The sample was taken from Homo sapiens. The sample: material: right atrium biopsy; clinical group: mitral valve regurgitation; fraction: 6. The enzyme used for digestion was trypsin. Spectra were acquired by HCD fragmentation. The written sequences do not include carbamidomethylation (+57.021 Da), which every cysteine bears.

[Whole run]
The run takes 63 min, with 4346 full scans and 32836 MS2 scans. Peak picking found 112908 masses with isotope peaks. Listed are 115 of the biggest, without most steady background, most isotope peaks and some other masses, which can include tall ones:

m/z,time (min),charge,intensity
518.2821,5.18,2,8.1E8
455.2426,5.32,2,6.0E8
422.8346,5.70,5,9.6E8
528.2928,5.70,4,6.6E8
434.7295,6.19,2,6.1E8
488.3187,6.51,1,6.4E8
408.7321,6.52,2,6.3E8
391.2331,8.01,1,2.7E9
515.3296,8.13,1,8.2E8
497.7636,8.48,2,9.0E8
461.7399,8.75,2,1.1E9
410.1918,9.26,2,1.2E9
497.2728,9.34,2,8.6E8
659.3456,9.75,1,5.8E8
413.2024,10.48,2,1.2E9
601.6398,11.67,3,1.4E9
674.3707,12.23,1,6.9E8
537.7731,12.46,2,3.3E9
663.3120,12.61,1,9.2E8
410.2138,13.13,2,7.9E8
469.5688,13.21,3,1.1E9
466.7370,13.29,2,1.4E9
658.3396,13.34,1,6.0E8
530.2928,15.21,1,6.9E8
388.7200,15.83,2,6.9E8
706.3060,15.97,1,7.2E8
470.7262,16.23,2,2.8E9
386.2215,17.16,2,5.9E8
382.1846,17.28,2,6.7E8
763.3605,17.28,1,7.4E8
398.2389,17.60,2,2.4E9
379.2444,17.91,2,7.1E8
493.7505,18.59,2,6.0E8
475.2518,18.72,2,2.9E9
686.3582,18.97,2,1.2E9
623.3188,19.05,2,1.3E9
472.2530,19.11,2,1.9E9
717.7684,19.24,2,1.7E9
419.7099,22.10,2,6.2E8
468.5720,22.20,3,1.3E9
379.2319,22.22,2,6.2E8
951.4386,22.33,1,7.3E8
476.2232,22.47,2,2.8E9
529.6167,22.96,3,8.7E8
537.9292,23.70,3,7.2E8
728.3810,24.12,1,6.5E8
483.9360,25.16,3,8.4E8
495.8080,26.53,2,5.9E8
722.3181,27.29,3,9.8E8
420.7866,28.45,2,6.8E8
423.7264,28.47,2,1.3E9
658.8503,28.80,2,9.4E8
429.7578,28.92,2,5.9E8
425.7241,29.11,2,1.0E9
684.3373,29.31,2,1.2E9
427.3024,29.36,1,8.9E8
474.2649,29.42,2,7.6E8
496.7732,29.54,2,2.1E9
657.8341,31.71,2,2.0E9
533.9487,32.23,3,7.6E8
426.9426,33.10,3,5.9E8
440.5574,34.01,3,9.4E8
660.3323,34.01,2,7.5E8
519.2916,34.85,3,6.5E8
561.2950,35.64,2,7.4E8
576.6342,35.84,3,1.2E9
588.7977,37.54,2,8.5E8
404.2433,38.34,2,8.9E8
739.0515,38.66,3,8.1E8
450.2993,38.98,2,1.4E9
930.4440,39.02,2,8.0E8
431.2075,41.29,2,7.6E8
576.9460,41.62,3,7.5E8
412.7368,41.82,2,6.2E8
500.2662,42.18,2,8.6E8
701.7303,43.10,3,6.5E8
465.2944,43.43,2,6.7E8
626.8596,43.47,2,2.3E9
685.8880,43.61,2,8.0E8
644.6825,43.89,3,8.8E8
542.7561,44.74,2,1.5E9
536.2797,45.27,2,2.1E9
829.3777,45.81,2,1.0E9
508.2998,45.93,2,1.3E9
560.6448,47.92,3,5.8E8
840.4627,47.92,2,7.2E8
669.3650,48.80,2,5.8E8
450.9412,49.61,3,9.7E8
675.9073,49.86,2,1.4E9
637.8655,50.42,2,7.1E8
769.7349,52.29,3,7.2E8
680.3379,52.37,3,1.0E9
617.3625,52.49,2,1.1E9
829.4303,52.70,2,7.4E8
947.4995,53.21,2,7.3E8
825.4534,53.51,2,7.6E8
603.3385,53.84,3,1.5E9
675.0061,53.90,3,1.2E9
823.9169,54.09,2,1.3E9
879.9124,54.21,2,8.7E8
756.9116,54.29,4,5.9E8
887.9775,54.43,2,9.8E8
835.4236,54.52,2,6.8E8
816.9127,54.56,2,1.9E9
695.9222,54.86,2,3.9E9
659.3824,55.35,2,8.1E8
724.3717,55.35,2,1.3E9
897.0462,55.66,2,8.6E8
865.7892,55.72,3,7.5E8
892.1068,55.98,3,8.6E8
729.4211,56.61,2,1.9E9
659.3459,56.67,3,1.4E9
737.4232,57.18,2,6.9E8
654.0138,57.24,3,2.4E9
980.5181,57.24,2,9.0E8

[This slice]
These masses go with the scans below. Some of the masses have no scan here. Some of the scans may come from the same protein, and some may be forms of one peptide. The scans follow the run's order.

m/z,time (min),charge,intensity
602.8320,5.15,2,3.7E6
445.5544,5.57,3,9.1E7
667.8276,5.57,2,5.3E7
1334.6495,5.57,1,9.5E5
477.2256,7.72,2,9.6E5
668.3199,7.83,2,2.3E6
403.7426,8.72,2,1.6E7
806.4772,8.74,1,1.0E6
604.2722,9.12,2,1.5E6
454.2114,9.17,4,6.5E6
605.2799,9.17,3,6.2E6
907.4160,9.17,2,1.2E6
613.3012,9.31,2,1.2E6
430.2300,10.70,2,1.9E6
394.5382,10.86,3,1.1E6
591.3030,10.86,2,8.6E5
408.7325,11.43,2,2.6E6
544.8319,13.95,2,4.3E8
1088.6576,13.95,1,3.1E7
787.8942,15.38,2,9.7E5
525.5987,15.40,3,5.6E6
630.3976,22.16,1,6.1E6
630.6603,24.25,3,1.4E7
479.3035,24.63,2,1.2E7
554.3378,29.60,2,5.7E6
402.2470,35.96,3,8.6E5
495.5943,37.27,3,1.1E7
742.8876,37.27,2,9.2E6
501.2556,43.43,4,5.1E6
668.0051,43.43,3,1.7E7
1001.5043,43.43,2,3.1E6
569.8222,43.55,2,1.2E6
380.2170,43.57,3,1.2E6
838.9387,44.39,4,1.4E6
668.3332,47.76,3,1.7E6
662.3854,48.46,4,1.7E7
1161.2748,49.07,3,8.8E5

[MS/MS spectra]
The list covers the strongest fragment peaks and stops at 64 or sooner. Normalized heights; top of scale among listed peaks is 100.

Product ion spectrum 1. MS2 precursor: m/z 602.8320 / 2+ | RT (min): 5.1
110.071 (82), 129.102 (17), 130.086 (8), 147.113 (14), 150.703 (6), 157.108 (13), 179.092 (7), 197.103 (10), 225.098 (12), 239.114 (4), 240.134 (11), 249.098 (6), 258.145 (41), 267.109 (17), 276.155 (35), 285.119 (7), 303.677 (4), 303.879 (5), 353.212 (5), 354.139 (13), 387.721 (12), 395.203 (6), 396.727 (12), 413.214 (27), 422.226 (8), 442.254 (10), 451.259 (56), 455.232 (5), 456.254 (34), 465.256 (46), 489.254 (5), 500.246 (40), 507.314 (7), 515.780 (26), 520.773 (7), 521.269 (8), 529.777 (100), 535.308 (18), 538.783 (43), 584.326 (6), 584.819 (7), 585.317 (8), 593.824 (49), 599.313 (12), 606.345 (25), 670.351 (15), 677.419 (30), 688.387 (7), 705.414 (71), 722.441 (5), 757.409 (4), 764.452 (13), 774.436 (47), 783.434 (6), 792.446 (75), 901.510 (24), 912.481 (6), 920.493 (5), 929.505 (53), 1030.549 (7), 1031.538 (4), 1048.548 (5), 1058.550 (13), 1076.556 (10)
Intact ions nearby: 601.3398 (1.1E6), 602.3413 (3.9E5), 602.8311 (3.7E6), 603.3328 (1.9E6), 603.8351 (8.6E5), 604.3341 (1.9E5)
Sequences that fit:
  RQHLAVSHEK: 0.99
Matched peaks: 110.071 -> immonium H; 129.102 -> y(1)-H2O; 130.086 -> y(1)-NH3; 147.113 -> y(1); 197.103 -> int. SH-CO; 225.098 -> int. SH; 239.114 -> int. HE-CO; 249.098 -> int. HE-H2O; 258.145 -> y(2)-H2O; 267.109 -> int. HE; 276.155 -> y(2); 303.677 -> b(5) 2+; 353.212 -> b(6) 2+; 354.139 -> int. SHE; 387.721 -> b(7)-H2O 2+; 395.203 -> y(3)-H2O; 396.727 -> b(7) 2+; 413.214 -> y(3); 422.226 -> b(3); 456.254 -> b(8)-H2O 2+; 465.256 -> b(8) 2+; 500.246 -> y(4); 507.314 -> a(4); 515.780 -> y(9)-H2O 2+; 520.773 -> b(9)-H2O 2+; 521.269 -> b(9)-NH3 2+; 529.777 -> b(9) 2+; 535.308 -> b(4); 593.824 -> precursor-H2O 2+; 599.313 -> y(5); 606.345 -> b(5); 670.351 -> y(6); 677.419 -> a(6); 688.387 -> b(6)-NH3; 705.414 -> b(6); 764.452 -> a(7); 774.436 -> b(7)-H2O; 783.434 -> y(7); 792.446 -> b(7); 901.510 -> a(8); 912.481 -> b(8)-NH3; 920.493 -> y(8); 929.505 -> b(8); 1030.549 -> y(9)-H2O; 1048.548 -> y(9); 1058.550 -> b(9)

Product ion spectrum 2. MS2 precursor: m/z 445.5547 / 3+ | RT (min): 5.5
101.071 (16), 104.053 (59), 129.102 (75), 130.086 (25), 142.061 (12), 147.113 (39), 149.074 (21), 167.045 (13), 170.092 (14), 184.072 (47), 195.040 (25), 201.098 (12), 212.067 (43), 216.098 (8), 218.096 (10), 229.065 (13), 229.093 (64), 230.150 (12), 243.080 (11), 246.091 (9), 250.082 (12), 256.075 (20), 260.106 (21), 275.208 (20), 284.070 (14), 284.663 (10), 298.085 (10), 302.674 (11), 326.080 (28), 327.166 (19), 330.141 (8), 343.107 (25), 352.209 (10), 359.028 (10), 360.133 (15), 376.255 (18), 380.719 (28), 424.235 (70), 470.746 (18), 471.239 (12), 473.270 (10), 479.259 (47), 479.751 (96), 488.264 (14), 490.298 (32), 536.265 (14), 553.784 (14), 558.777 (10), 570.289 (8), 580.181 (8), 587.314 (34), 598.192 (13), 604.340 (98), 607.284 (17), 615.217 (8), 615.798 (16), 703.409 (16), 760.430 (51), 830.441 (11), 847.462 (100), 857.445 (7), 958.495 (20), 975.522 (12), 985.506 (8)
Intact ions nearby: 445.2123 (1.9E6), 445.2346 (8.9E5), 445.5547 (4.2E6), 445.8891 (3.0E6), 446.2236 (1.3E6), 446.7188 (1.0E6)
Sequences that fit:
  NNMQSGVNNTKK: 0.99
Matched peaks: 101.071 -> immonium Q; 104.053 -> immonium M; 129.102 -> y(1)-H2O; 130.086 -> y(1)-NH3; 147.113 -> y(1); 201.098 -> a(2); 212.067 -> b(2)-NH3; 216.098 -> int. QS; 218.096 -> int. NM-CO; 229.093 -> b(2); 230.150 -> int. TK; 246.091 -> int. NM; 260.106 -> int. MQ; 275.208 -> y(2); 302.674 -> y(5) 2+; 330.141 -> int. NNT; 343.107 -> b(3)-NH3; 352.209 -> y(6) 2+; 360.133 -> b(3); 376.255 -> y(3); 380.719 -> y(7) 2+; 424.235 -> y(8) 2+; 473.270 -> y(4)-NH3; 479.259 -> y(9)-H2O 2+; 479.751 -> y(9)-NH3 2+; 488.264 -> y(9) 2+; 490.298 -> y(4); 553.784 -> y(10) 2+; 587.314 -> y(5)-NH3; 604.340 -> y(5); 615.217 -> b(6)-NH3; 703.409 -> y(6); 760.430 -> y(7); 830.441 -> y(8)-NH3; 847.462 -> y(8); 958.495 -> y(9)-NH3; 975.522 -> y(9)

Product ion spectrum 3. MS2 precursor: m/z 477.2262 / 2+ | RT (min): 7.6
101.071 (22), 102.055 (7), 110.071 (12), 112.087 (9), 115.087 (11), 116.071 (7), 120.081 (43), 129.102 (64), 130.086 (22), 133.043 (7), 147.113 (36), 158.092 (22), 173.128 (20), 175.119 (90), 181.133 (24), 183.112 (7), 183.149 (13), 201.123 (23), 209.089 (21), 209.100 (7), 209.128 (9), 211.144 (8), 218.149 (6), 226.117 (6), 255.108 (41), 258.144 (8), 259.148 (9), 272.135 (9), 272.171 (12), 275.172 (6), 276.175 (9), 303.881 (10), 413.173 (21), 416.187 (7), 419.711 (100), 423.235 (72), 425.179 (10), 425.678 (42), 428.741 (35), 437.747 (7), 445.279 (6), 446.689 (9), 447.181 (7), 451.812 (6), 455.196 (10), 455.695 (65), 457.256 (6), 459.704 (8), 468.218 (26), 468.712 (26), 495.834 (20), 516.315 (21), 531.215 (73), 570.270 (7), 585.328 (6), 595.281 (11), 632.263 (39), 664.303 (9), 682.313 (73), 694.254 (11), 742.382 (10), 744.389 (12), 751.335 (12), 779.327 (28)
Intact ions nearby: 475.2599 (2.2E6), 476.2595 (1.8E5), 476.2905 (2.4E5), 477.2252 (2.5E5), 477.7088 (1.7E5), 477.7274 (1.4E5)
Sequences that fit:
  DRSGDTFR: 0.99
Matched peaks: 112.087 -> immonium R-NH3; 120.081 -> immonium F; 158.092 -> y(1)-NH3; 175.119 -> y(1); 255.108 -> b(2)-NH3; 272.135 -> b(2); 416.187 -> b(4); 419.711 -> y(7) 2+; 423.235 -> y(3); 468.218 -> precursor-H2O 2+; 468.712 -> precursor-NH3 2+; 531.215 -> b(5); 595.281 -> y(5); 632.263 -> b(6); 664.303 -> y(6)-H2O; 682.313 -> y(6); 751.335 -> a(7); 779.327 -> b(7)

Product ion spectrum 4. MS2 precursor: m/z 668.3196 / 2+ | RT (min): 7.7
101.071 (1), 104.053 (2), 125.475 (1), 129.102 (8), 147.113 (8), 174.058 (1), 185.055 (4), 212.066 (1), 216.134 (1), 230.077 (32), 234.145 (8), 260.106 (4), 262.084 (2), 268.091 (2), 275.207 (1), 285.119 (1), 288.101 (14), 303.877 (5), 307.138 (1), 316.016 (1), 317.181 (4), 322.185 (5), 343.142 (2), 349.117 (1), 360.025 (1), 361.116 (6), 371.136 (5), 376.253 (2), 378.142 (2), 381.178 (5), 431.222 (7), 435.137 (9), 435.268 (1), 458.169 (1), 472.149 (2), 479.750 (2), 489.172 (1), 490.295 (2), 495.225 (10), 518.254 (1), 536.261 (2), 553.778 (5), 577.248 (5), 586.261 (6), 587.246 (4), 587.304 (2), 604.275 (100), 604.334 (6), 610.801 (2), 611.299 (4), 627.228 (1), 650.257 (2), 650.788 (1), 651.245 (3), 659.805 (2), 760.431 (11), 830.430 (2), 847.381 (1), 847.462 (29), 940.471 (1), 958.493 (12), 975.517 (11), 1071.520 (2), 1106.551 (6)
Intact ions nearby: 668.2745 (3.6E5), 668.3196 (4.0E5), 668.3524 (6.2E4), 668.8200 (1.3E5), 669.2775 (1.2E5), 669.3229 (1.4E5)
Relative to scan 2, the neutral mass is about 0.98 Da heavier. The peaks in common include scan 2's y(2), y(3), y(4), y(5), y(7), y(8), y(9) and y(10) 2+. Moved by the same mass: scan 2's b(2) to 230.077, b(3) to 361.116.
Sequences that fit:
  N[+0.9840]NMQSGVNNTKK: 0.50
  NN[+0.9840]MQSGVNNTKK: 0.45
Too few site-determining ions to place the modification firmly.
Matched peaks, assuming the first: 101.071 -> immonium Q; 104.053 -> immonium M; 129.102 -> y(1)-H2O; 147.113 -> y(1); 212.066 -> b(2)-H2O; 230.077 -> b(2); 275.207 -> y(2); 361.116 -> b(3); 376.253 -> y(3); 472.149 -> b(4)-NH3; 479.750 -> y(9)-NH3 2+; 489.172 -> b(4); 490.295 -> y(4); 553.778 -> y(10) 2+; 586.261 -> b(11)-H2O 2+; 587.304 -> y(5)-NH3; 604.334 -> y(5); 610.801 -> y(11) 2+; 659.805 -> precursor-NH3 2+; 760.431 -> y(7); 830.430 -> y(8)-NH3; 847.462 -> y(8); 958.493 -> y(9)-NH3; 975.517 -> y(9); 1106.551 -> y(10)

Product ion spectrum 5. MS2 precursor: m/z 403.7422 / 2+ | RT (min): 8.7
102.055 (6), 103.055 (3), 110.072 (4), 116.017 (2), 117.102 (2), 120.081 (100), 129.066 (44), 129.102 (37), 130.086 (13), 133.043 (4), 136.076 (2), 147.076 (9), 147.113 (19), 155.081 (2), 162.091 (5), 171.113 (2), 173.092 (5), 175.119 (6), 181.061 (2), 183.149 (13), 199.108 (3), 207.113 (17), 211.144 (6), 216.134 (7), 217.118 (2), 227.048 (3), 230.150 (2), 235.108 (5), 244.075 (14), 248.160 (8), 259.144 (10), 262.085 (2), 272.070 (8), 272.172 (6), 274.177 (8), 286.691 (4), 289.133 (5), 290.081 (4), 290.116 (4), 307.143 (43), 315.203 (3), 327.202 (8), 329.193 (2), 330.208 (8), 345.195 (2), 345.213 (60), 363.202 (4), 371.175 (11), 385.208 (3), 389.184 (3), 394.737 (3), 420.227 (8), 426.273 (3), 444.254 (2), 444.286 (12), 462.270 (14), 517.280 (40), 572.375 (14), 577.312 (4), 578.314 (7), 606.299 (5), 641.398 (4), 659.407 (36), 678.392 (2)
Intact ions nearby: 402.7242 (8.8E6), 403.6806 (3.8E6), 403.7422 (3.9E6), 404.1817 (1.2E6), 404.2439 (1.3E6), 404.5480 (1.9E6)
Sequences that fit:
  FSKVPTK: 0.99
Matched peaks: 120.081 -> immonium F; 129.102 -> y(1)-H2O; 130.086 -> y(1)-NH3; 147.113 -> y(1); 171.113 -> int. PT-CO; 199.108 -> int. PT; 207.113 -> a(2); 216.134 -> int. SK; 230.150 -> y(2)-H2O; 235.108 -> b(2); 248.160 -> y(2); 286.691 -> y(5) 2+; 315.203 -> int. SKV; 327.202 -> y(3)-H2O; 330.208 -> y(6) 2+; 345.195 -> b(3)-H2O; 345.213 -> y(3); 363.202 -> b(3); 394.737 -> precursor-H2O 2+; 426.273 -> y(4)-H2O; 444.286 -> y(4); 462.270 -> b(4); 572.375 -> y(5); 641.398 -> y(6)-H2O; 659.407 -> y(6)

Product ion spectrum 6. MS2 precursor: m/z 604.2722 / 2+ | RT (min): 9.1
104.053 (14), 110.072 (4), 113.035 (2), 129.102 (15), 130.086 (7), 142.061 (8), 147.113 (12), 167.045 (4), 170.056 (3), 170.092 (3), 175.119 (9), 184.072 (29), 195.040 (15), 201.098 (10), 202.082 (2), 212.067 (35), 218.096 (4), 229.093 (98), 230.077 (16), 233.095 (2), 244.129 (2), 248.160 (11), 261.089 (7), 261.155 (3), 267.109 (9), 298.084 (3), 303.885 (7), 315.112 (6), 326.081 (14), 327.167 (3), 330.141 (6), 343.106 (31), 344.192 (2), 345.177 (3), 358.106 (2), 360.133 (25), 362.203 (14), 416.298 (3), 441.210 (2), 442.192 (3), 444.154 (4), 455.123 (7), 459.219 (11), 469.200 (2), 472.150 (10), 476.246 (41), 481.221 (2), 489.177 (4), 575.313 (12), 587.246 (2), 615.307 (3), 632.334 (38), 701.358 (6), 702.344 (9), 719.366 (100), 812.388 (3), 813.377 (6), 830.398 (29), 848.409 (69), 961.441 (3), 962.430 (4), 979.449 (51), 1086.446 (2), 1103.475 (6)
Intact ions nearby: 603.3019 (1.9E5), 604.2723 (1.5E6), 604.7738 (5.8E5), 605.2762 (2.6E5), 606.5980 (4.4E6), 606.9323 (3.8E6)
Against scan 2, the neutral mass is about 127.11 Da lighter. Recurring here: that scan's b(2), b(3) and y(1). Shifted by that mass: that scan's y(9) to 848.409 (y(8) here).
Sequences that fit:
  NNMQ[+0.9840]SGVNNTK: 0.99
Matched peaks: 104.053 -> immonium M; 129.102 -> y(1)-H2O; 130.086 -> y(1)-NH3; 147.113 -> y(1); 201.098 -> a(2); 212.067 -> b(2)-NH3; 229.093 -> b(2); 233.095 -> int. MQ[+0.9840]-CO; 244.129 -> int. SGV; 248.160 -> y(2); 261.089 -> int. MQ[+0.9840]; 330.141 -> int. NNT; 343.106 -> b(3)-NH3; 344.192 -> y(3)-H2O; 345.177 -> y(3)-NH3; 360.133 -> b(3); 362.203 -> y(3); 459.219 -> y(4)-NH3; 472.150 -> b(4)-NH3; 476.246 -> y(4); 481.221 -> y(9)-H2O 2+; 489.177 -> b(4); 575.313 -> y(5); 615.307 -> y(6)-NH3; 632.334 -> y(6); 701.358 -> y(7)-H2O; 702.344 -> y(7)-NH3; 719.366 -> y(7); 830.398 -> y(8)-H2O; 848.409 -> y(8); 961.441 -> y(9)-H2O; 962.430 -> y(9)-NH3; 979.449 -> y(9)

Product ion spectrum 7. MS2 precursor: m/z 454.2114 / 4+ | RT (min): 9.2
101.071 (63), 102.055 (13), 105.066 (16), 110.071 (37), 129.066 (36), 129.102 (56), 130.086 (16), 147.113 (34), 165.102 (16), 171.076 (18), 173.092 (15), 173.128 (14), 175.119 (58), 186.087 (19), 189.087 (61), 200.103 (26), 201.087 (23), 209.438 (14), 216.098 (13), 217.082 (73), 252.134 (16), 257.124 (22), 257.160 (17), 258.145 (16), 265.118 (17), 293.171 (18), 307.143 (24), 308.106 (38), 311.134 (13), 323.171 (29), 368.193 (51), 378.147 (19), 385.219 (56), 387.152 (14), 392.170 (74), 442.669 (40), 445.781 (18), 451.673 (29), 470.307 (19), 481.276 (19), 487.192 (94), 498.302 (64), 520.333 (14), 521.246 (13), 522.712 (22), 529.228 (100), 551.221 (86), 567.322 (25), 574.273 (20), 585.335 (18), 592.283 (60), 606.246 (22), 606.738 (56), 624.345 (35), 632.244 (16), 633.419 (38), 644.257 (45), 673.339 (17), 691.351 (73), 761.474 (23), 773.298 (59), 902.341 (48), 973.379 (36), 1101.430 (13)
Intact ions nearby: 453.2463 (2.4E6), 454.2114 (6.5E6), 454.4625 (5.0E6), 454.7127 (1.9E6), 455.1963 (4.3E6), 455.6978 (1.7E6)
Sequences that fit:
  KAGQLSQGAAEEDHGCR: 0.99
Matched peaks: 101.071 -> immonium Q; 102.055 -> immonium E; 110.071 -> immonium H; 129.066 -> int. AG; 173.092 -> int. AE-CO; 175.119 -> y(1); 186.087 -> int. GQ; 200.103 -> int. GAA; 201.087 -> int. AE; 216.098 -> int. SQ; 257.124 -> int. AGQ; 257.160 -> b(3); 265.118 -> y(4) 2+; 293.171 -> b(6) 2+; 368.193 -> b(4)-NH3; 378.147 -> y(6)-H2O 2+; 385.219 -> b(4); 387.152 -> y(6) 2+; 392.170 -> y(3); 442.669 -> y(7)-H2O 2+; 451.673 -> y(7) 2+; 470.307 -> a(5); 481.276 -> b(5)-NH3; 487.192 -> y(8) 2+; 498.302 -> b(5); 522.712 -> y(9) 2+; 529.228 -> y(4); 551.221 -> y(10) 2+; 567.322 -> b(6)-H2O; 585.335 -> b(6); 606.246 -> y(11)-H2O 2+; 606.738 -> y(11)-NH3 2+; 644.257 -> y(5); 773.298 -> y(6); 902.341 -> y(7); 973.379 -> y(8); 1101.430 -> y(10)

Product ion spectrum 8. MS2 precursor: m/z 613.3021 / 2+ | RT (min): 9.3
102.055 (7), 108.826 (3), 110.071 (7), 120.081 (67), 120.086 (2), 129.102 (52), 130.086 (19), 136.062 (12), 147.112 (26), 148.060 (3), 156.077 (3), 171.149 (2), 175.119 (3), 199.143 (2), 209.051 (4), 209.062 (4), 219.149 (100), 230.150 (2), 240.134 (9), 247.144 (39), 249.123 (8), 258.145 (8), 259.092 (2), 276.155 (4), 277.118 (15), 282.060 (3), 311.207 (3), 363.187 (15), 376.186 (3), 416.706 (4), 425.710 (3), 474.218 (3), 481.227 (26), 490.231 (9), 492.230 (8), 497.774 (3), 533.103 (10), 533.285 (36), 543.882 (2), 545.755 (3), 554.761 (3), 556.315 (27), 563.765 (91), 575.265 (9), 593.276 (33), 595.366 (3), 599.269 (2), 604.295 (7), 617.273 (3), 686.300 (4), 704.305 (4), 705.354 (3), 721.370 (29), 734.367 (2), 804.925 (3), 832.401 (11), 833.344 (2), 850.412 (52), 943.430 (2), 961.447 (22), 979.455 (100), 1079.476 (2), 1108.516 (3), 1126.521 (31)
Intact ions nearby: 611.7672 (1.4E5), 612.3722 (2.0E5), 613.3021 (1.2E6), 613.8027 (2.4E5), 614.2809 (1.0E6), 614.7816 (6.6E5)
Sequences that fit:
  VFEEKTESEK: 0.99
Matched peaks: 102.055 -> immonium E; 120.081 -> immonium F; 129.102 -> y(1)-H2O; 130.086 -> y(1)-NH3; 147.112 -> y(1); 219.149 -> a(2); 230.150 -> int. KT; 247.144 -> b(2); 249.123 -> int. FE-CO; 258.145 -> y(2)-H2O; 259.092 -> int. EE; 276.155 -> y(2); 277.118 -> int. FE; 363.187 -> y(3); 376.186 -> b(3); 416.706 -> y(7)-H2O 2+; 425.710 -> y(7) 2+; 474.218 -> y(4)-H2O; 481.227 -> y(8)-H2O 2+; 490.231 -> y(8) 2+; 492.230 -> y(4); 554.761 -> y(9)-H2O 2+; 563.765 -> y(9) 2+; 575.265 -> y(5)-H2O; 593.276 -> y(5); 604.295 -> precursor-H2O 2+; 721.370 -> y(6); 734.367 -> b(6); 832.401 -> y(7)-H2O; 850.412 -> y(7); 961.447 -> y(8)-H2O; 979.455 -> y(8); 1079.476 -> b(9); 1108.516 -> y(9)-H2O; 1126.521 -> y(9)

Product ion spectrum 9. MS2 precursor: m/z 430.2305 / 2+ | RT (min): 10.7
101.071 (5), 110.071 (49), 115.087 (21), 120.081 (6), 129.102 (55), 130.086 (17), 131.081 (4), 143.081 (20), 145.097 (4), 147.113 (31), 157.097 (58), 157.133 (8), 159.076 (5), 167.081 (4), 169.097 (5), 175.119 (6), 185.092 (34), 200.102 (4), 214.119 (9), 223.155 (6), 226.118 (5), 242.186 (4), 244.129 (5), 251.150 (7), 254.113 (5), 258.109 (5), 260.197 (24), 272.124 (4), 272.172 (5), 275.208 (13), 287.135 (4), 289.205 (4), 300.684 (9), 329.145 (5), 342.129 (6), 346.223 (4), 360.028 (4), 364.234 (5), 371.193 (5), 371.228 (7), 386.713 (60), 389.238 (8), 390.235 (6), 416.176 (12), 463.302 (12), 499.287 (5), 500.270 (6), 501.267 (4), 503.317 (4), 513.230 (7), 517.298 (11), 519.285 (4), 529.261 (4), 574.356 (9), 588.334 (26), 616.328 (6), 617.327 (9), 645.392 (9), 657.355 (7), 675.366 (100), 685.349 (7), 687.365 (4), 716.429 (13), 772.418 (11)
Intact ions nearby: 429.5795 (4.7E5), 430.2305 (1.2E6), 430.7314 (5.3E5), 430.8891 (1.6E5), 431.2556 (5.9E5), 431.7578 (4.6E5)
Sequences that fit:
  SPSAQELK: 0.99
Matched peaks: 101.071 -> immonium Q; 129.102 -> y(1)-H2O; 130.086 -> y(1)-NH3; 131.081 -> int. SA-CO; 147.113 -> y(1); 157.097 -> a(2); 159.076 -> int. SA; 167.081 -> b(2)-H2O; 185.092 -> b(2); 200.102 -> int. AQ; 242.186 -> y(2)-H2O; 244.129 -> a(3); 254.113 -> b(3)-H2O; 258.109 -> int. QE; 260.197 -> y(2); 272.124 -> b(3); 287.135 -> int. SAQ; 329.145 -> int. AQE; 371.193 -> int. QEL; 371.228 -> y(3)-H2O; 386.713 -> y(7) 2+; 389.238 -> y(3); 416.176 -> int. SAQE; 499.287 -> y(4)-H2O; 500.270 -> y(4)-NH3; 513.230 -> int. PSAQE; 517.298 -> y(4); 588.334 -> y(5); 657.355 -> y(6)-H2O; 675.366 -> y(6); 772.418 -> y(7)

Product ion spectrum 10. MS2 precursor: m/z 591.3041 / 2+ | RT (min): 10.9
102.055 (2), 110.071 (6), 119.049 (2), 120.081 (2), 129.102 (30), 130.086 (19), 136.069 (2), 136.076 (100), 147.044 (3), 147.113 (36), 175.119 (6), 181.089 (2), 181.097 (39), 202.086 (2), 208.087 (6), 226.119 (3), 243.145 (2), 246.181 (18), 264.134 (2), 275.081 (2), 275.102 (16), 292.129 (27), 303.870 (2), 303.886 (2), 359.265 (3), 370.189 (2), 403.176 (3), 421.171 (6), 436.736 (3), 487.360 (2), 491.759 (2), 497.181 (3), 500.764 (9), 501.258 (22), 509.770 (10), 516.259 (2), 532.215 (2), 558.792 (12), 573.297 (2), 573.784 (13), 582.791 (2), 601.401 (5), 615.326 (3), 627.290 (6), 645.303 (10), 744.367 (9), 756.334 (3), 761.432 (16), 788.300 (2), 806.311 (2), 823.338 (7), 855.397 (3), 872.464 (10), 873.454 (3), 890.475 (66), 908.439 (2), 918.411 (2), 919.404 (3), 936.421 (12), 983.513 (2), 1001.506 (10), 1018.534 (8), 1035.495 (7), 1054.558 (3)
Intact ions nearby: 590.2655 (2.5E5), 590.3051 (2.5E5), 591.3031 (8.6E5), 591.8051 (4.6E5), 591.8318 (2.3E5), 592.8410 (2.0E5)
Sequences that fit:
  YQECNKIVK: 0.99
Matched peaks: 102.055 -> immonium E; 129.102 -> y(1)-H2O; 130.086 -> y(1)-NH3; 136.076 -> immonium Y; 147.113 -> y(1); 243.145 -> int. NK; 246.181 -> y(2); 264.134 -> a(2); 275.081 -> int. CN; 275.102 -> b(2)-NH3; 292.129 -> b(2); 359.265 -> y(3); 403.176 -> int. CNK; 421.171 -> b(3); 436.736 -> y(7)-H2O 2+; 487.360 -> y(4); 500.764 -> y(8)-H2O 2+; 501.258 -> y(8)-NH3 2+; 509.770 -> y(8) 2+; 516.259 -> int. CNKI; 532.215 -> int. ECNK; 582.791 -> precursor-NH3 2+; 601.401 -> y(5); 761.432 -> y(6); 806.311 -> b(6)-NH3; 823.338 -> b(6); 872.464 -> y(7)-H2O; 873.454 -> y(7)-NH3; 890.475 -> y(7); 918.411 -> b(7)-H2O; 919.404 -> b(7)-NH3; 936.421 -> b(7); 1001.506 -> y(8)-NH3; 1018.534 -> y(8); 1035.495 -> b(8)

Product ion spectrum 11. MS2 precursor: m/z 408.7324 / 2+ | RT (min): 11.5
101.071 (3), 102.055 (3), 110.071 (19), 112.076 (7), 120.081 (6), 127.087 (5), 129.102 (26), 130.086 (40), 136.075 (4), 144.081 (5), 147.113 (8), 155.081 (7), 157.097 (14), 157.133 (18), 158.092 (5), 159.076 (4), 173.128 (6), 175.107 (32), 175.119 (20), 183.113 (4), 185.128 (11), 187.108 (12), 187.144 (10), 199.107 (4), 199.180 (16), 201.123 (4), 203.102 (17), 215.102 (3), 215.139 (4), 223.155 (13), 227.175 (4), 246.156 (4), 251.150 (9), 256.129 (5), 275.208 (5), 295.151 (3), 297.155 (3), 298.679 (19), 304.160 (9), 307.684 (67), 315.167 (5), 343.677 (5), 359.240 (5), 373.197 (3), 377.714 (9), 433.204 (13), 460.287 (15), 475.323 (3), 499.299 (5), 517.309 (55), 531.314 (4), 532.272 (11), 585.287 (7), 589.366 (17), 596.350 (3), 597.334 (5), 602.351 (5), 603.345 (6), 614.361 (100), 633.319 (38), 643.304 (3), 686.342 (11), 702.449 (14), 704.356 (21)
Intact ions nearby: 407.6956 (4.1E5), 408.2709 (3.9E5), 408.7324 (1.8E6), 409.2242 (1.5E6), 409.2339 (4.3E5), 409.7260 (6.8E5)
Sequences that fit:
  TTPGTLAR: 0.99
Matched peaks: 127.087 -> int. PG-CO; 155.081 -> int. PG; 157.133 -> int. LA-CO; 158.092 -> y(1)-NH3; 159.076 -> int. GT; 175.107 -> a(2); 175.119 -> y(1); 185.128 -> int. LA; 187.144 -> int. TL-CO; 199.107 -> int. TP; 203.102 -> b(2); 215.139 -> int. TL; 246.156 -> y(2); 256.129 -> int. TPG; 298.679 -> y(6)-H2O 2+; 307.684 -> y(6) 2+; 359.240 -> y(3); 460.287 -> y(4); 499.299 -> y(5)-H2O; 517.309 -> y(5); 596.350 -> y(6)-H2O; 597.334 -> y(6)-NH3; 614.361 -> y(6)

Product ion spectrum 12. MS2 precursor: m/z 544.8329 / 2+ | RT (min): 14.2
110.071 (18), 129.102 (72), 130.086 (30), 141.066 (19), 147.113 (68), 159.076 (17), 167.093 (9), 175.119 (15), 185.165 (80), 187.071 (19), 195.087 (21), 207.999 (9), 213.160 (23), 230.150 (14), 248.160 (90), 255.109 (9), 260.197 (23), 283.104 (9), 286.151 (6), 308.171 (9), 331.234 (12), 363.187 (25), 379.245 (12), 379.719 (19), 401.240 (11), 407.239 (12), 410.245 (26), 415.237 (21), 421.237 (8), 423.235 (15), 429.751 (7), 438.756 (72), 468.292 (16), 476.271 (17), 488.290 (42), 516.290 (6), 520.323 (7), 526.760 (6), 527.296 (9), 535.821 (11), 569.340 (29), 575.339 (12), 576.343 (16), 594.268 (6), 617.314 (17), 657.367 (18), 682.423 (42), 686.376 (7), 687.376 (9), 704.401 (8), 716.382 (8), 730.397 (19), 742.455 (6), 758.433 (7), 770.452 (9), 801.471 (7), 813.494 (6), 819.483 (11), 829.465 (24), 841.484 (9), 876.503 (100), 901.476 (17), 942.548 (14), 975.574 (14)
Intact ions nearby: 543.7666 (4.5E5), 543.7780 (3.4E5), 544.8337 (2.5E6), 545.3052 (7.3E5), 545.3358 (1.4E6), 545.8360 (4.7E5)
Sequences that fit:
  IVGHLTHALK: 0.99
Matched peaks: 110.071 -> immonium H; 129.102 -> y(1)-H2O; 130.086 -> y(1)-NH3; 147.113 -> y(1); 167.093 -> int. GH-CO; 185.165 -> a(2); 195.087 -> int. GH; 213.160 -> b(2); 260.197 -> y(2); 308.171 -> int. GHL; 331.234 -> y(3); 379.245 -> a(4); 379.719 -> b(7) 2+; 401.240 -> y(7)-H2O 2+; 407.239 -> b(4); 410.245 -> y(7) 2+; 415.237 -> b(8) 2+; 423.235 -> int. LTHA; 429.751 -> y(8)-H2O 2+; 438.756 -> y(8) 2+; 468.292 -> y(4); 488.290 -> y(9) 2+; 520.323 -> b(5); 535.821 -> precursor-H2O 2+; 569.340 -> y(5); 682.423 -> y(6); 758.433 -> b(7); 801.471 -> y(7)-H2O; 819.483 -> y(7); 829.465 -> b(8); 876.503 -> y(8); 942.548 -> b(9); 975.574 -> y(9)

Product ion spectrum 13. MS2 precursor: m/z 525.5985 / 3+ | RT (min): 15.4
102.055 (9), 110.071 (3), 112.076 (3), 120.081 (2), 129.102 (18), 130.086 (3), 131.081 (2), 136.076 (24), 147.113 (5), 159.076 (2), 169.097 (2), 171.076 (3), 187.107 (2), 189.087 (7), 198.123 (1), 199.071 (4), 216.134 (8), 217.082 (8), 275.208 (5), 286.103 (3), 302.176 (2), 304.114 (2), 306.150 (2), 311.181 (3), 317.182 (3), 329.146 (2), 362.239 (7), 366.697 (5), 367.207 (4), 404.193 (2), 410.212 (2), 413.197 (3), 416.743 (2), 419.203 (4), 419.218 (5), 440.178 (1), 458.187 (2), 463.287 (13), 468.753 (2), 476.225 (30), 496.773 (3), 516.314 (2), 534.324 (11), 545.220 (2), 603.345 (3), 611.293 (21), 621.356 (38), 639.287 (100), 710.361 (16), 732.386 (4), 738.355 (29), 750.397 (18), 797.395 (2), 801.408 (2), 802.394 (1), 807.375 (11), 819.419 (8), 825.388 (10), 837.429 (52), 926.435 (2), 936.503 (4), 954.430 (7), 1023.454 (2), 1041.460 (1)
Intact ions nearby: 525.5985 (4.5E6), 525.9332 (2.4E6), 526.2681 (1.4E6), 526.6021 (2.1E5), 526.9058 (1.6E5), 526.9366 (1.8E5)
Sequences that fit:
  RFDGYVSESATSKK: 0.99
Matched peaks: 102.055 -> immonium E; 120.081 -> immonium F; 129.102 -> y(1)-H2O; 130.086 -> y(1)-NH3; 131.081 -> int. SA-CO; 136.076 -> immonium Y; 147.113 -> y(1); 159.076 -> int. SA; 169.097 -> int. VS-H2O; 171.076 -> int. TS-H2O; 187.107 -> int. VS; 189.087 -> int. TS; 198.123 -> int. SK-H2O; 199.071 -> int. SE-H2O; 216.134 -> int. SK; 217.082 -> int. SE; 275.208 -> y(2); 286.103 -> int. SES-H2O; 302.176 -> y(6)-H2O 2+; 304.114 -> int. SES; 311.181 -> y(6) 2+; 317.182 -> int. TSK; 362.239 -> y(3); 366.697 -> y(7)-H2O 2+; 404.193 -> b(7)-H2O 2+; 410.212 -> y(8)-H2O 2+; 413.197 -> b(7) 2+; 419.203 -> b(3); 419.218 -> y(8) 2+; 463.287 -> y(4); 468.753 -> y(9) 2+; 476.225 -> b(4); 516.314 -> y(5)-H2O; 534.324 -> y(5); 603.345 -> y(6)-H2O; 611.293 -> a(5); 621.356 -> y(6); 639.287 -> b(5); 710.361 -> a(6); 732.386 -> y(7)-H2O; 738.355 -> b(6); 750.397 -> y(7); 797.395 -> a(7); 807.375 -> b(7)-H2O; 819.419 -> y(8)-H2O; 825.388 -> b(7); 837.429 -> y(8); 926.435 -> a(8); 936.503 -> y(9); 954.430 -> b(8); 1023.454 -> b(9)-H2O; 1041.460 -> b(9)

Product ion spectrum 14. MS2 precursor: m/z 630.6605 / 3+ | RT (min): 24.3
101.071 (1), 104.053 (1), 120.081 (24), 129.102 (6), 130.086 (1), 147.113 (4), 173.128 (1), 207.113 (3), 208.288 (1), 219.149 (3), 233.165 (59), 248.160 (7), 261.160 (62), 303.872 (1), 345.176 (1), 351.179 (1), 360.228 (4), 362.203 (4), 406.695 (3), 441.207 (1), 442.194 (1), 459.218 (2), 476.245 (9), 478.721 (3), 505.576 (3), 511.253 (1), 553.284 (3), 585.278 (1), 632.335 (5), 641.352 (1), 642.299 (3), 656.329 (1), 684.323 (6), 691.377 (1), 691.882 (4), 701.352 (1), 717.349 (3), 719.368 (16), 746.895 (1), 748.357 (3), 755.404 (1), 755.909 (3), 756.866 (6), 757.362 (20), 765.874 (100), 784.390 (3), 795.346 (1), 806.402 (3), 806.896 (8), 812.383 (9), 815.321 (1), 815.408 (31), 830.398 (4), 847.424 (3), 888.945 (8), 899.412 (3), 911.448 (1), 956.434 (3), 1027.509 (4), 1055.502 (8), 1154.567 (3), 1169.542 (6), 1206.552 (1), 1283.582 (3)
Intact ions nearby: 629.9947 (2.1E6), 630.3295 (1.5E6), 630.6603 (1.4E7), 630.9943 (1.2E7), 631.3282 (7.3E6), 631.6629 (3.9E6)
Against scan 6, this peptide measures about 682.43 Da heavier. Shared peaks include that scan's y(1), y(2), y(3), y(4), y(6) and y(7).
Sequences that fit:
  IFVPARNNMQSGVNNTK: 0.99
Matched peaks: 101.071 -> immonium Q; 104.053 -> immonium M; 120.081 -> immonium F; 129.102 -> y(1)-H2O; 130.086 -> y(1)-NH3; 147.113 -> y(1); 233.165 -> a(2); 248.160 -> y(2); 261.160 -> b(2); 345.176 -> y(3)-NH3; 351.179 -> y(7)-H2O 2+; 360.228 -> b(3); 362.203 -> y(3); 459.218 -> y(4)-NH3; 476.245 -> y(4); 553.284 -> int. PARNN; 632.335 -> y(6); 684.323 -> int. PARNNM; 701.352 -> y(7)-H2O; 717.349 -> y(13) 2+; 719.368 -> y(7); 756.866 -> y(14)-H2O 2+; 757.362 -> y(14)-NH3 2+; 765.874 -> y(14) 2+; 806.402 -> y(15)-H2O 2+; 806.896 -> y(15)-NH3 2+; 815.408 -> y(15) 2+; 830.398 -> y(8)-NH3; 847.424 -> y(8); 888.945 -> y(16) 2+; 1154.567 -> b(10)-NH3; 1206.552 -> y(11)

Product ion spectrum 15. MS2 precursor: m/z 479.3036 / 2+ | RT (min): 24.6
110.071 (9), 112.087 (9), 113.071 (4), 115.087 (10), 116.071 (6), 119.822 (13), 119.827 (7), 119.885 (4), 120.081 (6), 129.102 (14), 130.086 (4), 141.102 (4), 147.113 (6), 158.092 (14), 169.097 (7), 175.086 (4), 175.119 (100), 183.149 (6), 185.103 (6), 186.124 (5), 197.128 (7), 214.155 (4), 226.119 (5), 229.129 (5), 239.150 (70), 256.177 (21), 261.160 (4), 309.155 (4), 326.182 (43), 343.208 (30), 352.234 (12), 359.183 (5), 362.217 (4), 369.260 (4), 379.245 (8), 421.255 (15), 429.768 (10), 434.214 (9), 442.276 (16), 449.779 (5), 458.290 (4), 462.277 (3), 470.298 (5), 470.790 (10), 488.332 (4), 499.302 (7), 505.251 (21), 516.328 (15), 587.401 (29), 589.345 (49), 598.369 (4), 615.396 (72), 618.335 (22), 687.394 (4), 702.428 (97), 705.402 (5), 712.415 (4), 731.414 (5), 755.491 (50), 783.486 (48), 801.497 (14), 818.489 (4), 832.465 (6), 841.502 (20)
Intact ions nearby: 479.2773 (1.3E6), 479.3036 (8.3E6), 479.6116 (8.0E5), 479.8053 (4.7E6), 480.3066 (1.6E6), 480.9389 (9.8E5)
Sequences that fit:
  VRIFVPAR: 0.99
Matched peaks: 112.087 -> immonium R-NH3; 120.081 -> immonium F; 141.102 -> int. PA-CO; 158.092 -> y(1)-NH3; 169.097 -> int. PA; 175.119 -> y(1); 197.128 -> int. VP; 229.129 -> y(2)-NH3; 239.150 -> b(2)-NH3; 256.177 -> b(2); 261.160 -> int. IF; 326.182 -> y(3)-NH3; 343.208 -> y(3); 352.234 -> b(3)-NH3; 369.260 -> b(3); 421.255 -> y(7)-NH3 2+; 429.768 -> y(7) 2+; 442.276 -> y(4); 470.298 -> precursor-H2O 2+; 470.790 -> precursor-NH3 2+; 488.332 -> a(4); 499.302 -> b(4)-NH3; 516.328 -> b(4); 587.401 -> a(5); 589.345 -> y(5); 598.369 -> b(5)-NH3; 615.396 -> b(5); 702.428 -> y(6); 755.491 -> a(7); 783.486 -> b(7); 841.502 -> y(7)-NH3

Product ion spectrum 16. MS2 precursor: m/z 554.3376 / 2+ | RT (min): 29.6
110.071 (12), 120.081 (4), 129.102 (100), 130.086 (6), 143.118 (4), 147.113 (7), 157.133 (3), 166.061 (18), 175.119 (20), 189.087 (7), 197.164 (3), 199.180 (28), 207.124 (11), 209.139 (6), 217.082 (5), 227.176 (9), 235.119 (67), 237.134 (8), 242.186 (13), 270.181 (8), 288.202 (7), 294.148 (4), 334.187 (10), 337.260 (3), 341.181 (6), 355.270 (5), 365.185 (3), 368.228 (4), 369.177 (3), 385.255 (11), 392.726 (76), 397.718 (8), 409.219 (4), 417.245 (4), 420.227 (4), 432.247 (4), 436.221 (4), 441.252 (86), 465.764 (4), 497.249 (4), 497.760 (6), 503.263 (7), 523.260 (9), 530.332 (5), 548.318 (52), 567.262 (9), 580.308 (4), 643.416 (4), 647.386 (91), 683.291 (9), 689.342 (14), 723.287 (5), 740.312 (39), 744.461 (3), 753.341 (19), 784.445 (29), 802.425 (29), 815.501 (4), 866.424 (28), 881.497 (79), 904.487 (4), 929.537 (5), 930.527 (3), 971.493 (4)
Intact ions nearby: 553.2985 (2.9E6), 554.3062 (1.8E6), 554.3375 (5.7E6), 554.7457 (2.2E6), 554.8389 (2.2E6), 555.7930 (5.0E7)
Sequences that fit:
  ILPHVYPIR: 0.99
Matched peaks: 110.071 -> immonium H; 175.119 -> y(1); 199.180 -> a(2); 207.124 -> int. PH-CO; 209.139 -> int. HV-CO; 227.176 -> b(2); 235.119 -> int. PH; 237.134 -> int. HV; 288.202 -> y(2); 334.187 -> int. PHV; 368.228 -> y(3)-NH3; 385.255 -> y(3); 392.726 -> y(6) 2+; 441.252 -> y(7) 2+; 497.249 -> int. PHVY; 548.318 -> y(4); 647.386 -> y(5); 784.445 -> y(6); 881.497 -> y(7)
Probable second peptide in the scan: SEADSDKNATILELR [z=3] - 217.082 -> b(2); 417.245 -> y(3); 530.332 -> y(4); 643.416 -> y(5); 744.461 -> y(6); 815.501 -> y(7); 929.537 -> y(8)

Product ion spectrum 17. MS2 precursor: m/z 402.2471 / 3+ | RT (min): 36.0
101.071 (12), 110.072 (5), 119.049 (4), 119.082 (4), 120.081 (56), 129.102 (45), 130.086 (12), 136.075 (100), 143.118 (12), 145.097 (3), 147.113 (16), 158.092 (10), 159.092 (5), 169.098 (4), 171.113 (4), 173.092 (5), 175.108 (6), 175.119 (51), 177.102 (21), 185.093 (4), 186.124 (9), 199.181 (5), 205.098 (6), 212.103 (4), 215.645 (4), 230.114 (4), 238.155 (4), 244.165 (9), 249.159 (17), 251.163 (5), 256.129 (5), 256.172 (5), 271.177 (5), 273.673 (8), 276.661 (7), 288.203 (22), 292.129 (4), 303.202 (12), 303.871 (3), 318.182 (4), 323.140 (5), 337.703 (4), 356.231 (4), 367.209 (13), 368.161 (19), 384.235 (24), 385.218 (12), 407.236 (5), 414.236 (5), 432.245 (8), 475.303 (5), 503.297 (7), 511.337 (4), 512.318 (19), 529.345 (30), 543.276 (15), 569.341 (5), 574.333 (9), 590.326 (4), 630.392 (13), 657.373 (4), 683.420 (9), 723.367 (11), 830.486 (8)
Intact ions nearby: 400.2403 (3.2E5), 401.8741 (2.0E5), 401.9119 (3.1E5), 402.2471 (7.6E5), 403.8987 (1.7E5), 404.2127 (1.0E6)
Sequences that fit:
  GKGLFATQLIR isolated at M+1: 0.98
Matched peaks: 101.071 -> immonium Q; 120.081 -> immonium F; 158.092 -> y(1)-NH3; 169.098 -> b(2)-NH3; 175.119 -> y(1); 186.124 -> b(2); 271.177 -> y(2)-NH3; 288.203 -> y(2); 318.182 -> int. GLF; 356.231 -> b(4); 414.236 -> int. ATQL; 475.303 -> a(5); 503.297 -> b(5); 511.337 -> y(4)-H2O; 512.318 -> y(4)-NH3; 529.345 -> y(4); 574.333 -> b(6); 630.392 -> y(5); 657.373 -> b(7)-H2O; 683.420 -> y(6)-H2O; 830.486 -> y(7)-H2O

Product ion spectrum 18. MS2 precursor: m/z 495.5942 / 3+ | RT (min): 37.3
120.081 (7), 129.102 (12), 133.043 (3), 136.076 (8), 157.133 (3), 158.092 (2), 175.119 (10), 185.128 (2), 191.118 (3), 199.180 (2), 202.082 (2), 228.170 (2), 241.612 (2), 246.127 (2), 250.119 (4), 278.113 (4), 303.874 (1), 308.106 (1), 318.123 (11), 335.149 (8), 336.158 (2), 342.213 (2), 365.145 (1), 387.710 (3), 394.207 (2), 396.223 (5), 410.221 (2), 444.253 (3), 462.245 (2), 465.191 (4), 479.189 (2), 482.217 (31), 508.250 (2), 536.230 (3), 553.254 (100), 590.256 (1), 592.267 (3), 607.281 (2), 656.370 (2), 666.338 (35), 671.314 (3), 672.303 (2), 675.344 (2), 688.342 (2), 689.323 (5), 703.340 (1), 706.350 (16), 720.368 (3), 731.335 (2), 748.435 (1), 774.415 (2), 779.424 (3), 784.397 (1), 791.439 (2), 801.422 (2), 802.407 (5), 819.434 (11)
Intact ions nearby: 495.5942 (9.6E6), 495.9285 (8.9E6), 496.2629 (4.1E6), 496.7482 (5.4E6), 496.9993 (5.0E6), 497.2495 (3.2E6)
Sequences that fit:
  VKNYSNLLAFCR: 0.98
Matched peaks: 120.081 -> immonium F; 133.043 -> immonium C(cam); 136.076 -> immonium Y; 157.133 -> int. LA-CO; 158.092 -> y(1)-NH3; 175.119 -> y(1); 185.128 -> int. LA; 202.082 -> int. SN; 228.170 -> b(2); 241.612 -> y(3) 2+; 250.119 -> int. NY-CO; 278.113 -> int. NY; 308.106 -> int. FC; 318.123 -> y(2)-NH3; 335.149 -> y(2); 342.213 -> b(3); 365.145 -> int. NYS; 410.221 -> b(7) 2+; 465.191 -> y(3)-NH3; 479.189 -> int. NYSN; 482.217 -> y(3); 536.230 -> y(4)-NH3; 553.254 -> y(4); 666.338 -> y(5); 688.342 -> b(6)-H2O; 689.323 -> b(6)-NH3; 706.350 -> b(6); 779.424 -> y(6); 791.439 -> a(7); 801.422 -> b(7)-H2O; 802.407 -> b(7)-NH3; 819.434 -> b(7)

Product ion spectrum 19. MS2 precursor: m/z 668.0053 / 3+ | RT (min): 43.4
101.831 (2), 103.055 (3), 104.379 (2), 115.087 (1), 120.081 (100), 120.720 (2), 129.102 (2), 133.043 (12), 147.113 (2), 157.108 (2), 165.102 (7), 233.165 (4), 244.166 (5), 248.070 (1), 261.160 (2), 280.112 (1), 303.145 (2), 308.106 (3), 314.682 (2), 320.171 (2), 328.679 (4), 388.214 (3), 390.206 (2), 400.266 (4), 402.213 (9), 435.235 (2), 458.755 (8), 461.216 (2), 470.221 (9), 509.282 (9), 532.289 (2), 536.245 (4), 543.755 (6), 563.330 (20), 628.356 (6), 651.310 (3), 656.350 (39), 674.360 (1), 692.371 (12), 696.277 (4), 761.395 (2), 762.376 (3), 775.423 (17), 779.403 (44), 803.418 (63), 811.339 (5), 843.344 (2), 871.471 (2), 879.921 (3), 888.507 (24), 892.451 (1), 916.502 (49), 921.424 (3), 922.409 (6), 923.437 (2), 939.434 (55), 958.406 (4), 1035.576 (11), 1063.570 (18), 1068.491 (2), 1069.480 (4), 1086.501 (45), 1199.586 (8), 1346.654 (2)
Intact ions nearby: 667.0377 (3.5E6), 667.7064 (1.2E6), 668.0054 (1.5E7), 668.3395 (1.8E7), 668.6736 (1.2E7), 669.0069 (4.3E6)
Sequences that fit:
  RPPSAFFLFCSEYRPK: 0.99
Matched peaks: 120.081 -> immonium F; 129.102 -> y(1)-H2O; 133.043 -> immonium C(cam); 147.113 -> y(1); 233.165 -> int. FL-CO; 244.166 -> y(2); 248.070 -> int. CS; 261.160 -> int. FL; 280.112 -> int. FC-CO; 308.106 -> int. FC; 320.171 -> int. YR; 328.679 -> b(6) 2+; 390.206 -> y(6) 2+; 400.266 -> y(3); 402.213 -> b(7) 2+; 458.755 -> b(8) 2+; 461.216 -> y(7)-H2O 2+; 470.221 -> y(7) 2+; 509.282 -> b(5); 532.289 -> b(9) 2+; 536.245 -> int. SEYR; 543.755 -> y(8) 2+; 563.330 -> y(4); 628.356 -> a(6); 656.350 -> b(6); 674.360 -> y(5)-H2O; 692.371 -> y(5); 761.395 -> y(6)-H2O; 762.376 -> y(6)-NH3; 775.423 -> a(7); 779.403 -> y(6); 803.418 -> b(7); 879.921 -> b(14) 2+; 888.507 -> a(8); 916.502 -> b(8); 921.424 -> y(7)-H2O; 922.409 -> y(7)-NH3; 939.434 -> y(7); 1035.576 -> a(9); 1063.570 -> b(9); 1068.491 -> y(8)-H2O; 1069.480 -> y(8)-NH3; 1086.501 -> y(8); 1199.586 -> y(9); 1346.654 -> y(10)

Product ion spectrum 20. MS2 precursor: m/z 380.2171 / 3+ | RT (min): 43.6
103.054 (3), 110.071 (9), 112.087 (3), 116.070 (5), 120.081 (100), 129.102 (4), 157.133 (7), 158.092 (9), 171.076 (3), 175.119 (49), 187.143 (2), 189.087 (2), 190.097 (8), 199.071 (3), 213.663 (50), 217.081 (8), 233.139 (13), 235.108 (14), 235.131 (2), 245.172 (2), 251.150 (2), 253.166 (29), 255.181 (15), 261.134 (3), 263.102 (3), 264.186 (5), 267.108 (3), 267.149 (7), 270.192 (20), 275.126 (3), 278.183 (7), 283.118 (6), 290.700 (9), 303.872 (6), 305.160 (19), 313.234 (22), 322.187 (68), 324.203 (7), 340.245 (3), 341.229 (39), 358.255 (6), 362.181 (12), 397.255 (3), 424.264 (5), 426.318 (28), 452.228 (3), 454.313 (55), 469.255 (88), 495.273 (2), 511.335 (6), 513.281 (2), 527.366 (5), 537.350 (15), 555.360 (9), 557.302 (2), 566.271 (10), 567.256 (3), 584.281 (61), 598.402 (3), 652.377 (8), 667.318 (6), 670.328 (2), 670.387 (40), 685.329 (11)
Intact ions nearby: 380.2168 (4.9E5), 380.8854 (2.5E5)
Sequences that fit:
  LRALTDFFR: 0.99
Matched peaks: 112.087 -> immonium R-NH3; 120.081 -> immonium F; 158.092 -> y(1)-NH3; 175.119 -> y(1); 189.087 -> int. TD-CO; 199.071 -> int. TD-H2O; 217.081 -> int. TD; 235.108 -> int. DF-CO; 235.131 -> y(3) 2+; 253.166 -> b(2)-NH3; 263.102 -> int. DF; 270.192 -> b(2); 278.183 -> b(5) 2+; 305.160 -> y(2)-NH3; 313.234 -> a(3); 322.187 -> y(2); 324.203 -> b(3)-NH3; 341.229 -> b(3); 426.318 -> a(4); 452.228 -> y(3)-NH3; 454.313 -> b(4); 469.255 -> y(3); 513.281 -> y(8) 2+; 527.366 -> a(5); 537.350 -> b(5)-H2O; 555.360 -> b(5); 566.271 -> y(4)-H2O; 567.256 -> y(4)-NH3; 584.281 -> y(4); 652.377 -> b(6)-H2O; 667.318 -> y(5)-H2O; 670.387 -> b(6); 685.329 -> y(5)

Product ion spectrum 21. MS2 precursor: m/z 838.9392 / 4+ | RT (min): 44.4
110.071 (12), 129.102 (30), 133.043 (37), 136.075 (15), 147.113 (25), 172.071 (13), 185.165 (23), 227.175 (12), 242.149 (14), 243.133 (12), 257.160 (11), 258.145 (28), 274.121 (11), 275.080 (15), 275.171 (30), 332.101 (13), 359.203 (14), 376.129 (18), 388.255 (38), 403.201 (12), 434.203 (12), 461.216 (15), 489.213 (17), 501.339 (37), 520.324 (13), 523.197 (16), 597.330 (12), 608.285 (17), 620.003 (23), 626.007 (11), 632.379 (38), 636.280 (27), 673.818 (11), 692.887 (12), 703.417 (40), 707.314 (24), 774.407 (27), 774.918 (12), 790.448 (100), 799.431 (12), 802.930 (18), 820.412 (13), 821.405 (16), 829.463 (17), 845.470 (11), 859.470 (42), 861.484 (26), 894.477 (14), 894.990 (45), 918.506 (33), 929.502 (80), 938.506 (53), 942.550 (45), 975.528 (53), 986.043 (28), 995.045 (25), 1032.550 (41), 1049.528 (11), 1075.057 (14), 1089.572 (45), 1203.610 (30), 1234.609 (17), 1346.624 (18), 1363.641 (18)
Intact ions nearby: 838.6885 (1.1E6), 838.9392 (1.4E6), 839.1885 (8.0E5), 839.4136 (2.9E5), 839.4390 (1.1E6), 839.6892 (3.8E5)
Sequences that fit:
  IVGHLTHALKQGEYGLASICNGGGGASAMLIQK isolated at M+1: 0.99
Matched peaks: 110.071 -> immonium H; 129.102 -> y(1)-H2O; 133.043 -> immonium C(cam); 136.075 -> immonium Y; 147.113 -> y(1); 172.071 -> int. NG; 185.165 -> a(2); 227.175 -> int. LI; 242.149 -> int. IQ; 257.160 -> y(2)-H2O; 258.145 -> y(2)-NH3; 274.121 -> int. IC; 275.080 -> int. CN; 275.171 -> y(2); 332.101 -> int. CNG; 388.255 -> y(3); 403.201 -> int. SAML; 501.339 -> y(4); 520.324 -> b(5); 626.007 -> b(18) 3+; 632.379 -> y(5); 673.818 -> y(14)-NH3 2+; 692.887 -> b(13) 2+; 703.417 -> y(6); 790.448 -> y(7); 802.930 -> b(15) 2+; 829.463 -> b(8); 859.470 -> b(16) 2+; 861.484 -> y(8); 894.990 -> b(17) 2+; 918.506 -> y(9); 929.502 -> b(18)-H2O 2+; 938.506 -> b(18) 2+; 942.550 -> b(9); 975.528 -> y(10); 986.043 -> b(19)-H2O 2+; 995.045 -> b(19) 2+; 1032.550 -> y(11); 1075.057 -> b(20) 2+; 1089.572 -> y(12); 1203.610 -> y(13); 1346.624 -> y(14)-NH3; 1363.641 -> y(14)

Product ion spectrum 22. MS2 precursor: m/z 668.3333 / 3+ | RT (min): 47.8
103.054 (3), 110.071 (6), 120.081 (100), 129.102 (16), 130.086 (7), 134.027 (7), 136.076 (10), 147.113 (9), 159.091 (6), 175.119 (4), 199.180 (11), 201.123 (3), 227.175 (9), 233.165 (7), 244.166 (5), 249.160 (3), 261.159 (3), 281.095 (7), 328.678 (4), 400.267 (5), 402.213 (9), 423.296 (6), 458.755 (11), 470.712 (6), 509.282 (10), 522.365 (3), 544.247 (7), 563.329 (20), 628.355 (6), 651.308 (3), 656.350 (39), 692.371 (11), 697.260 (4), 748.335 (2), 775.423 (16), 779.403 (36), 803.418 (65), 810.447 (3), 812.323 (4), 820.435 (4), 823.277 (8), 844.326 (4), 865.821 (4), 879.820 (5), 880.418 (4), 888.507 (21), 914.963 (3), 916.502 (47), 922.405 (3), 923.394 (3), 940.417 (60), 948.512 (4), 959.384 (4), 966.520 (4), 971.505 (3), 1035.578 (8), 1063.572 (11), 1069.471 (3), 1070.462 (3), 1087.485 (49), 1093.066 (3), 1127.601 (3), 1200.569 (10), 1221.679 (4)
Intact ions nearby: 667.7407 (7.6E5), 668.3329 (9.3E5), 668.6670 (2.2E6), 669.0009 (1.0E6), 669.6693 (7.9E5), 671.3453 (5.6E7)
Sequences that fit: no reliable match

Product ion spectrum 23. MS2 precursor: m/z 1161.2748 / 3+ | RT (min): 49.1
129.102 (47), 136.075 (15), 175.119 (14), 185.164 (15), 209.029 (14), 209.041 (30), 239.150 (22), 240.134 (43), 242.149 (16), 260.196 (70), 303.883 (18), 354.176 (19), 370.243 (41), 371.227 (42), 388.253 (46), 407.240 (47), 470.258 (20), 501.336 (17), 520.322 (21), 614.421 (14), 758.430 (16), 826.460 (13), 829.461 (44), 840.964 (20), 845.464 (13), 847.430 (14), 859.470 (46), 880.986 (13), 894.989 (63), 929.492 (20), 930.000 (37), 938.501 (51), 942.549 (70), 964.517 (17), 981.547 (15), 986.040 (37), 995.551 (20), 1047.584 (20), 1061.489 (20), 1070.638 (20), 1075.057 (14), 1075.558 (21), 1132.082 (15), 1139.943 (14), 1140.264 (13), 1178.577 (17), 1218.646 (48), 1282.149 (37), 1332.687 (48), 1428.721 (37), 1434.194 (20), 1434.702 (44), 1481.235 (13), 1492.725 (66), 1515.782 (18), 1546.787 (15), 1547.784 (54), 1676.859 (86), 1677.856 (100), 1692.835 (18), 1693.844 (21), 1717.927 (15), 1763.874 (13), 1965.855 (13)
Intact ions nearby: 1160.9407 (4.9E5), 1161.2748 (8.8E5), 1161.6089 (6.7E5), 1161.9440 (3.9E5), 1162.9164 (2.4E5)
Sequences that fit:
  IVGHLTHALKQGEYGLASICNGGGGASAM[+15.9949]LIQKL isolated at M+1: 0.99
Matched peaks: 136.075 -> immonium Y; 185.164 -> a(2); 242.149 -> int. IQ; 260.196 -> y(2); 370.243 -> y(3)-H2O; 371.227 -> y(3)-NH3; 388.253 -> y(3); 407.240 -> b(4); 501.336 -> y(4); 520.322 -> b(5); 614.421 -> y(5); 758.430 -> b(7); 829.461 -> b(8); 859.470 -> b(16) 2+; 894.989 -> b(17) 2+; 929.492 -> b(18)-H2O 2+; 930.000 -> b(18)-NH3 2+; 938.501 -> b(18) 2+; 942.549 -> b(9); 986.040 -> b(19)-H2O 2+; 1047.584 -> y(10); 1070.638 -> b(10); 1075.057 -> b(20) 2+; 1075.558 -> b(20) 2+ isotope; 1132.082 -> b(21) 2+; 1218.646 -> y(13); 1332.687 -> y(14); 1428.721 -> y(15)-CH4SO; 1434.194 -> b(29) 2+; 1434.702 -> b(29) 2+ isotope; 1481.235 -> y(29) 2+; 1492.725 -> y(15); 1692.835 -> y(17); 1693.844 -> y(17) isotope; 1717.927 -> b(16); 1763.874 -> y(18)

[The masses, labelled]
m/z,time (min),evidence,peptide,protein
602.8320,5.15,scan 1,RQHLAVSHEK,UBR4
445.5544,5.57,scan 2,NNMQSGVNNTKK,NDUFS4
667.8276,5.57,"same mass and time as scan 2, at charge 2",NNMQSGVNNTKK,NDUFS4
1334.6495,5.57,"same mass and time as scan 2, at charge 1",NNMQSGVNNTKK,NDUFS4
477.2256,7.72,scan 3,DRSGDTFR,SLC27A1
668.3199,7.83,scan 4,N[+0.9840]NMQSGVNNTKK (site uncertain),NDUFS4
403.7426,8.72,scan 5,FSKVPTK,GET3
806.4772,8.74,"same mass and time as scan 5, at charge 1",FSKVPTK,GET3
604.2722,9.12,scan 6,NNMQ[+0.9840]SGVNNTK,NDUFS4
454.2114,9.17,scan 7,KAGQLSQGAAEEDHGCR,MRC2
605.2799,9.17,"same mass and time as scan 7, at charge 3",KAGQLSQGAAEEDHGCR,MRC2
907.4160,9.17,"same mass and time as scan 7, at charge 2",KAGQLSQGAAEEDHGCR,MRC2
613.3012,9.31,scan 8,VFEEKTESEK,MTRES1
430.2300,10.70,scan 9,SPSAQELK,STUB1 (or a close relative)
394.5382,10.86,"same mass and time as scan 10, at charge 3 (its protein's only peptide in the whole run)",YQECNKIVK,PPP5C (rests on one peptide)
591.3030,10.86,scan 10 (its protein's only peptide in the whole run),YQECNKIVK,PPP5C (rests on one peptide)
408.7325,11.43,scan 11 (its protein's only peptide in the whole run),TTPGTLAR,CPSF2 (rests on one peptide)
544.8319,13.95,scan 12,IVGHLTHALK,ACAT1
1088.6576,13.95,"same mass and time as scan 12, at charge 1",IVGHLTHALK,ACAT1
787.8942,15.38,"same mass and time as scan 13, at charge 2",RFDGYVSESATSKK,SLC27A1
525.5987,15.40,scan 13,RFDGYVSESATSKK,SLC27A1
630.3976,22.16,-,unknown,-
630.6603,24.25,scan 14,IFVPARNNMQSGVNNTK,NDUFS4
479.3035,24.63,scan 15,VRIFVPAR,NDUFS4
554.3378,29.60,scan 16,ILPHVYPIR,SLC27A1
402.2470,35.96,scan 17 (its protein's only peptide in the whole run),GKGLFATQLIR isolated at M+1,SMYD5 (rests on one peptide)
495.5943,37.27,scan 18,VKNYSNLLAFCR,MTX2
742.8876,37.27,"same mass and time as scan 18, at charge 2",VKNYSNLLAFCR,MTX2
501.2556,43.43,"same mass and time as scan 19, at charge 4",RPPSAFFLFCSEYRPK,HMGB1
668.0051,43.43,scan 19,RPPSAFFLFCSEYRPK,HMGB1
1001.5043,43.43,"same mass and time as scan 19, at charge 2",RPPSAFFLFCSEYRPK,HMGB1
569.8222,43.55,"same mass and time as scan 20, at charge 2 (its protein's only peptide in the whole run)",LRALTDFFR,GCA (rests on one peptide)
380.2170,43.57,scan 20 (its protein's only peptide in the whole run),LRALTDFFR,GCA (rests on one peptide)
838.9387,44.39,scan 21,IVGHLTHALKQGEYGLASICNGGGGASAMLIQK isolated at M+1,ACAT1
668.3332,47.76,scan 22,unknown,-
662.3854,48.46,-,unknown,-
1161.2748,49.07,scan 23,IVGHLTHALKQGEYGLASICNGGGGASAM[+15.9949]LIQKL isolated at M+1,ACAT1

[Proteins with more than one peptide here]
- Scans 2, 4, 6, 14 and 15: 4 peptides of NADH dehydrogenase [ubiquinone] iron-sulfur protein 4, mitochondrial (NDUFS4, O43181). These scans cover residues 77-96 of its 175 residues.
- Scans 3, 13 and 16: 3 peptides of Long-chain fatty acid transport protein 1 (SLC27A1, Q6PCB7). These scans cover residues 412-420, 462-475 and 506-513 of its 646 residues.
- Scans 12, 21 and 23: 3 peptides of Acetyl-CoA acetyltransferase, mitochondrial (ACAT1, P24752). These scans cover residues 394-427 of its 427 residues.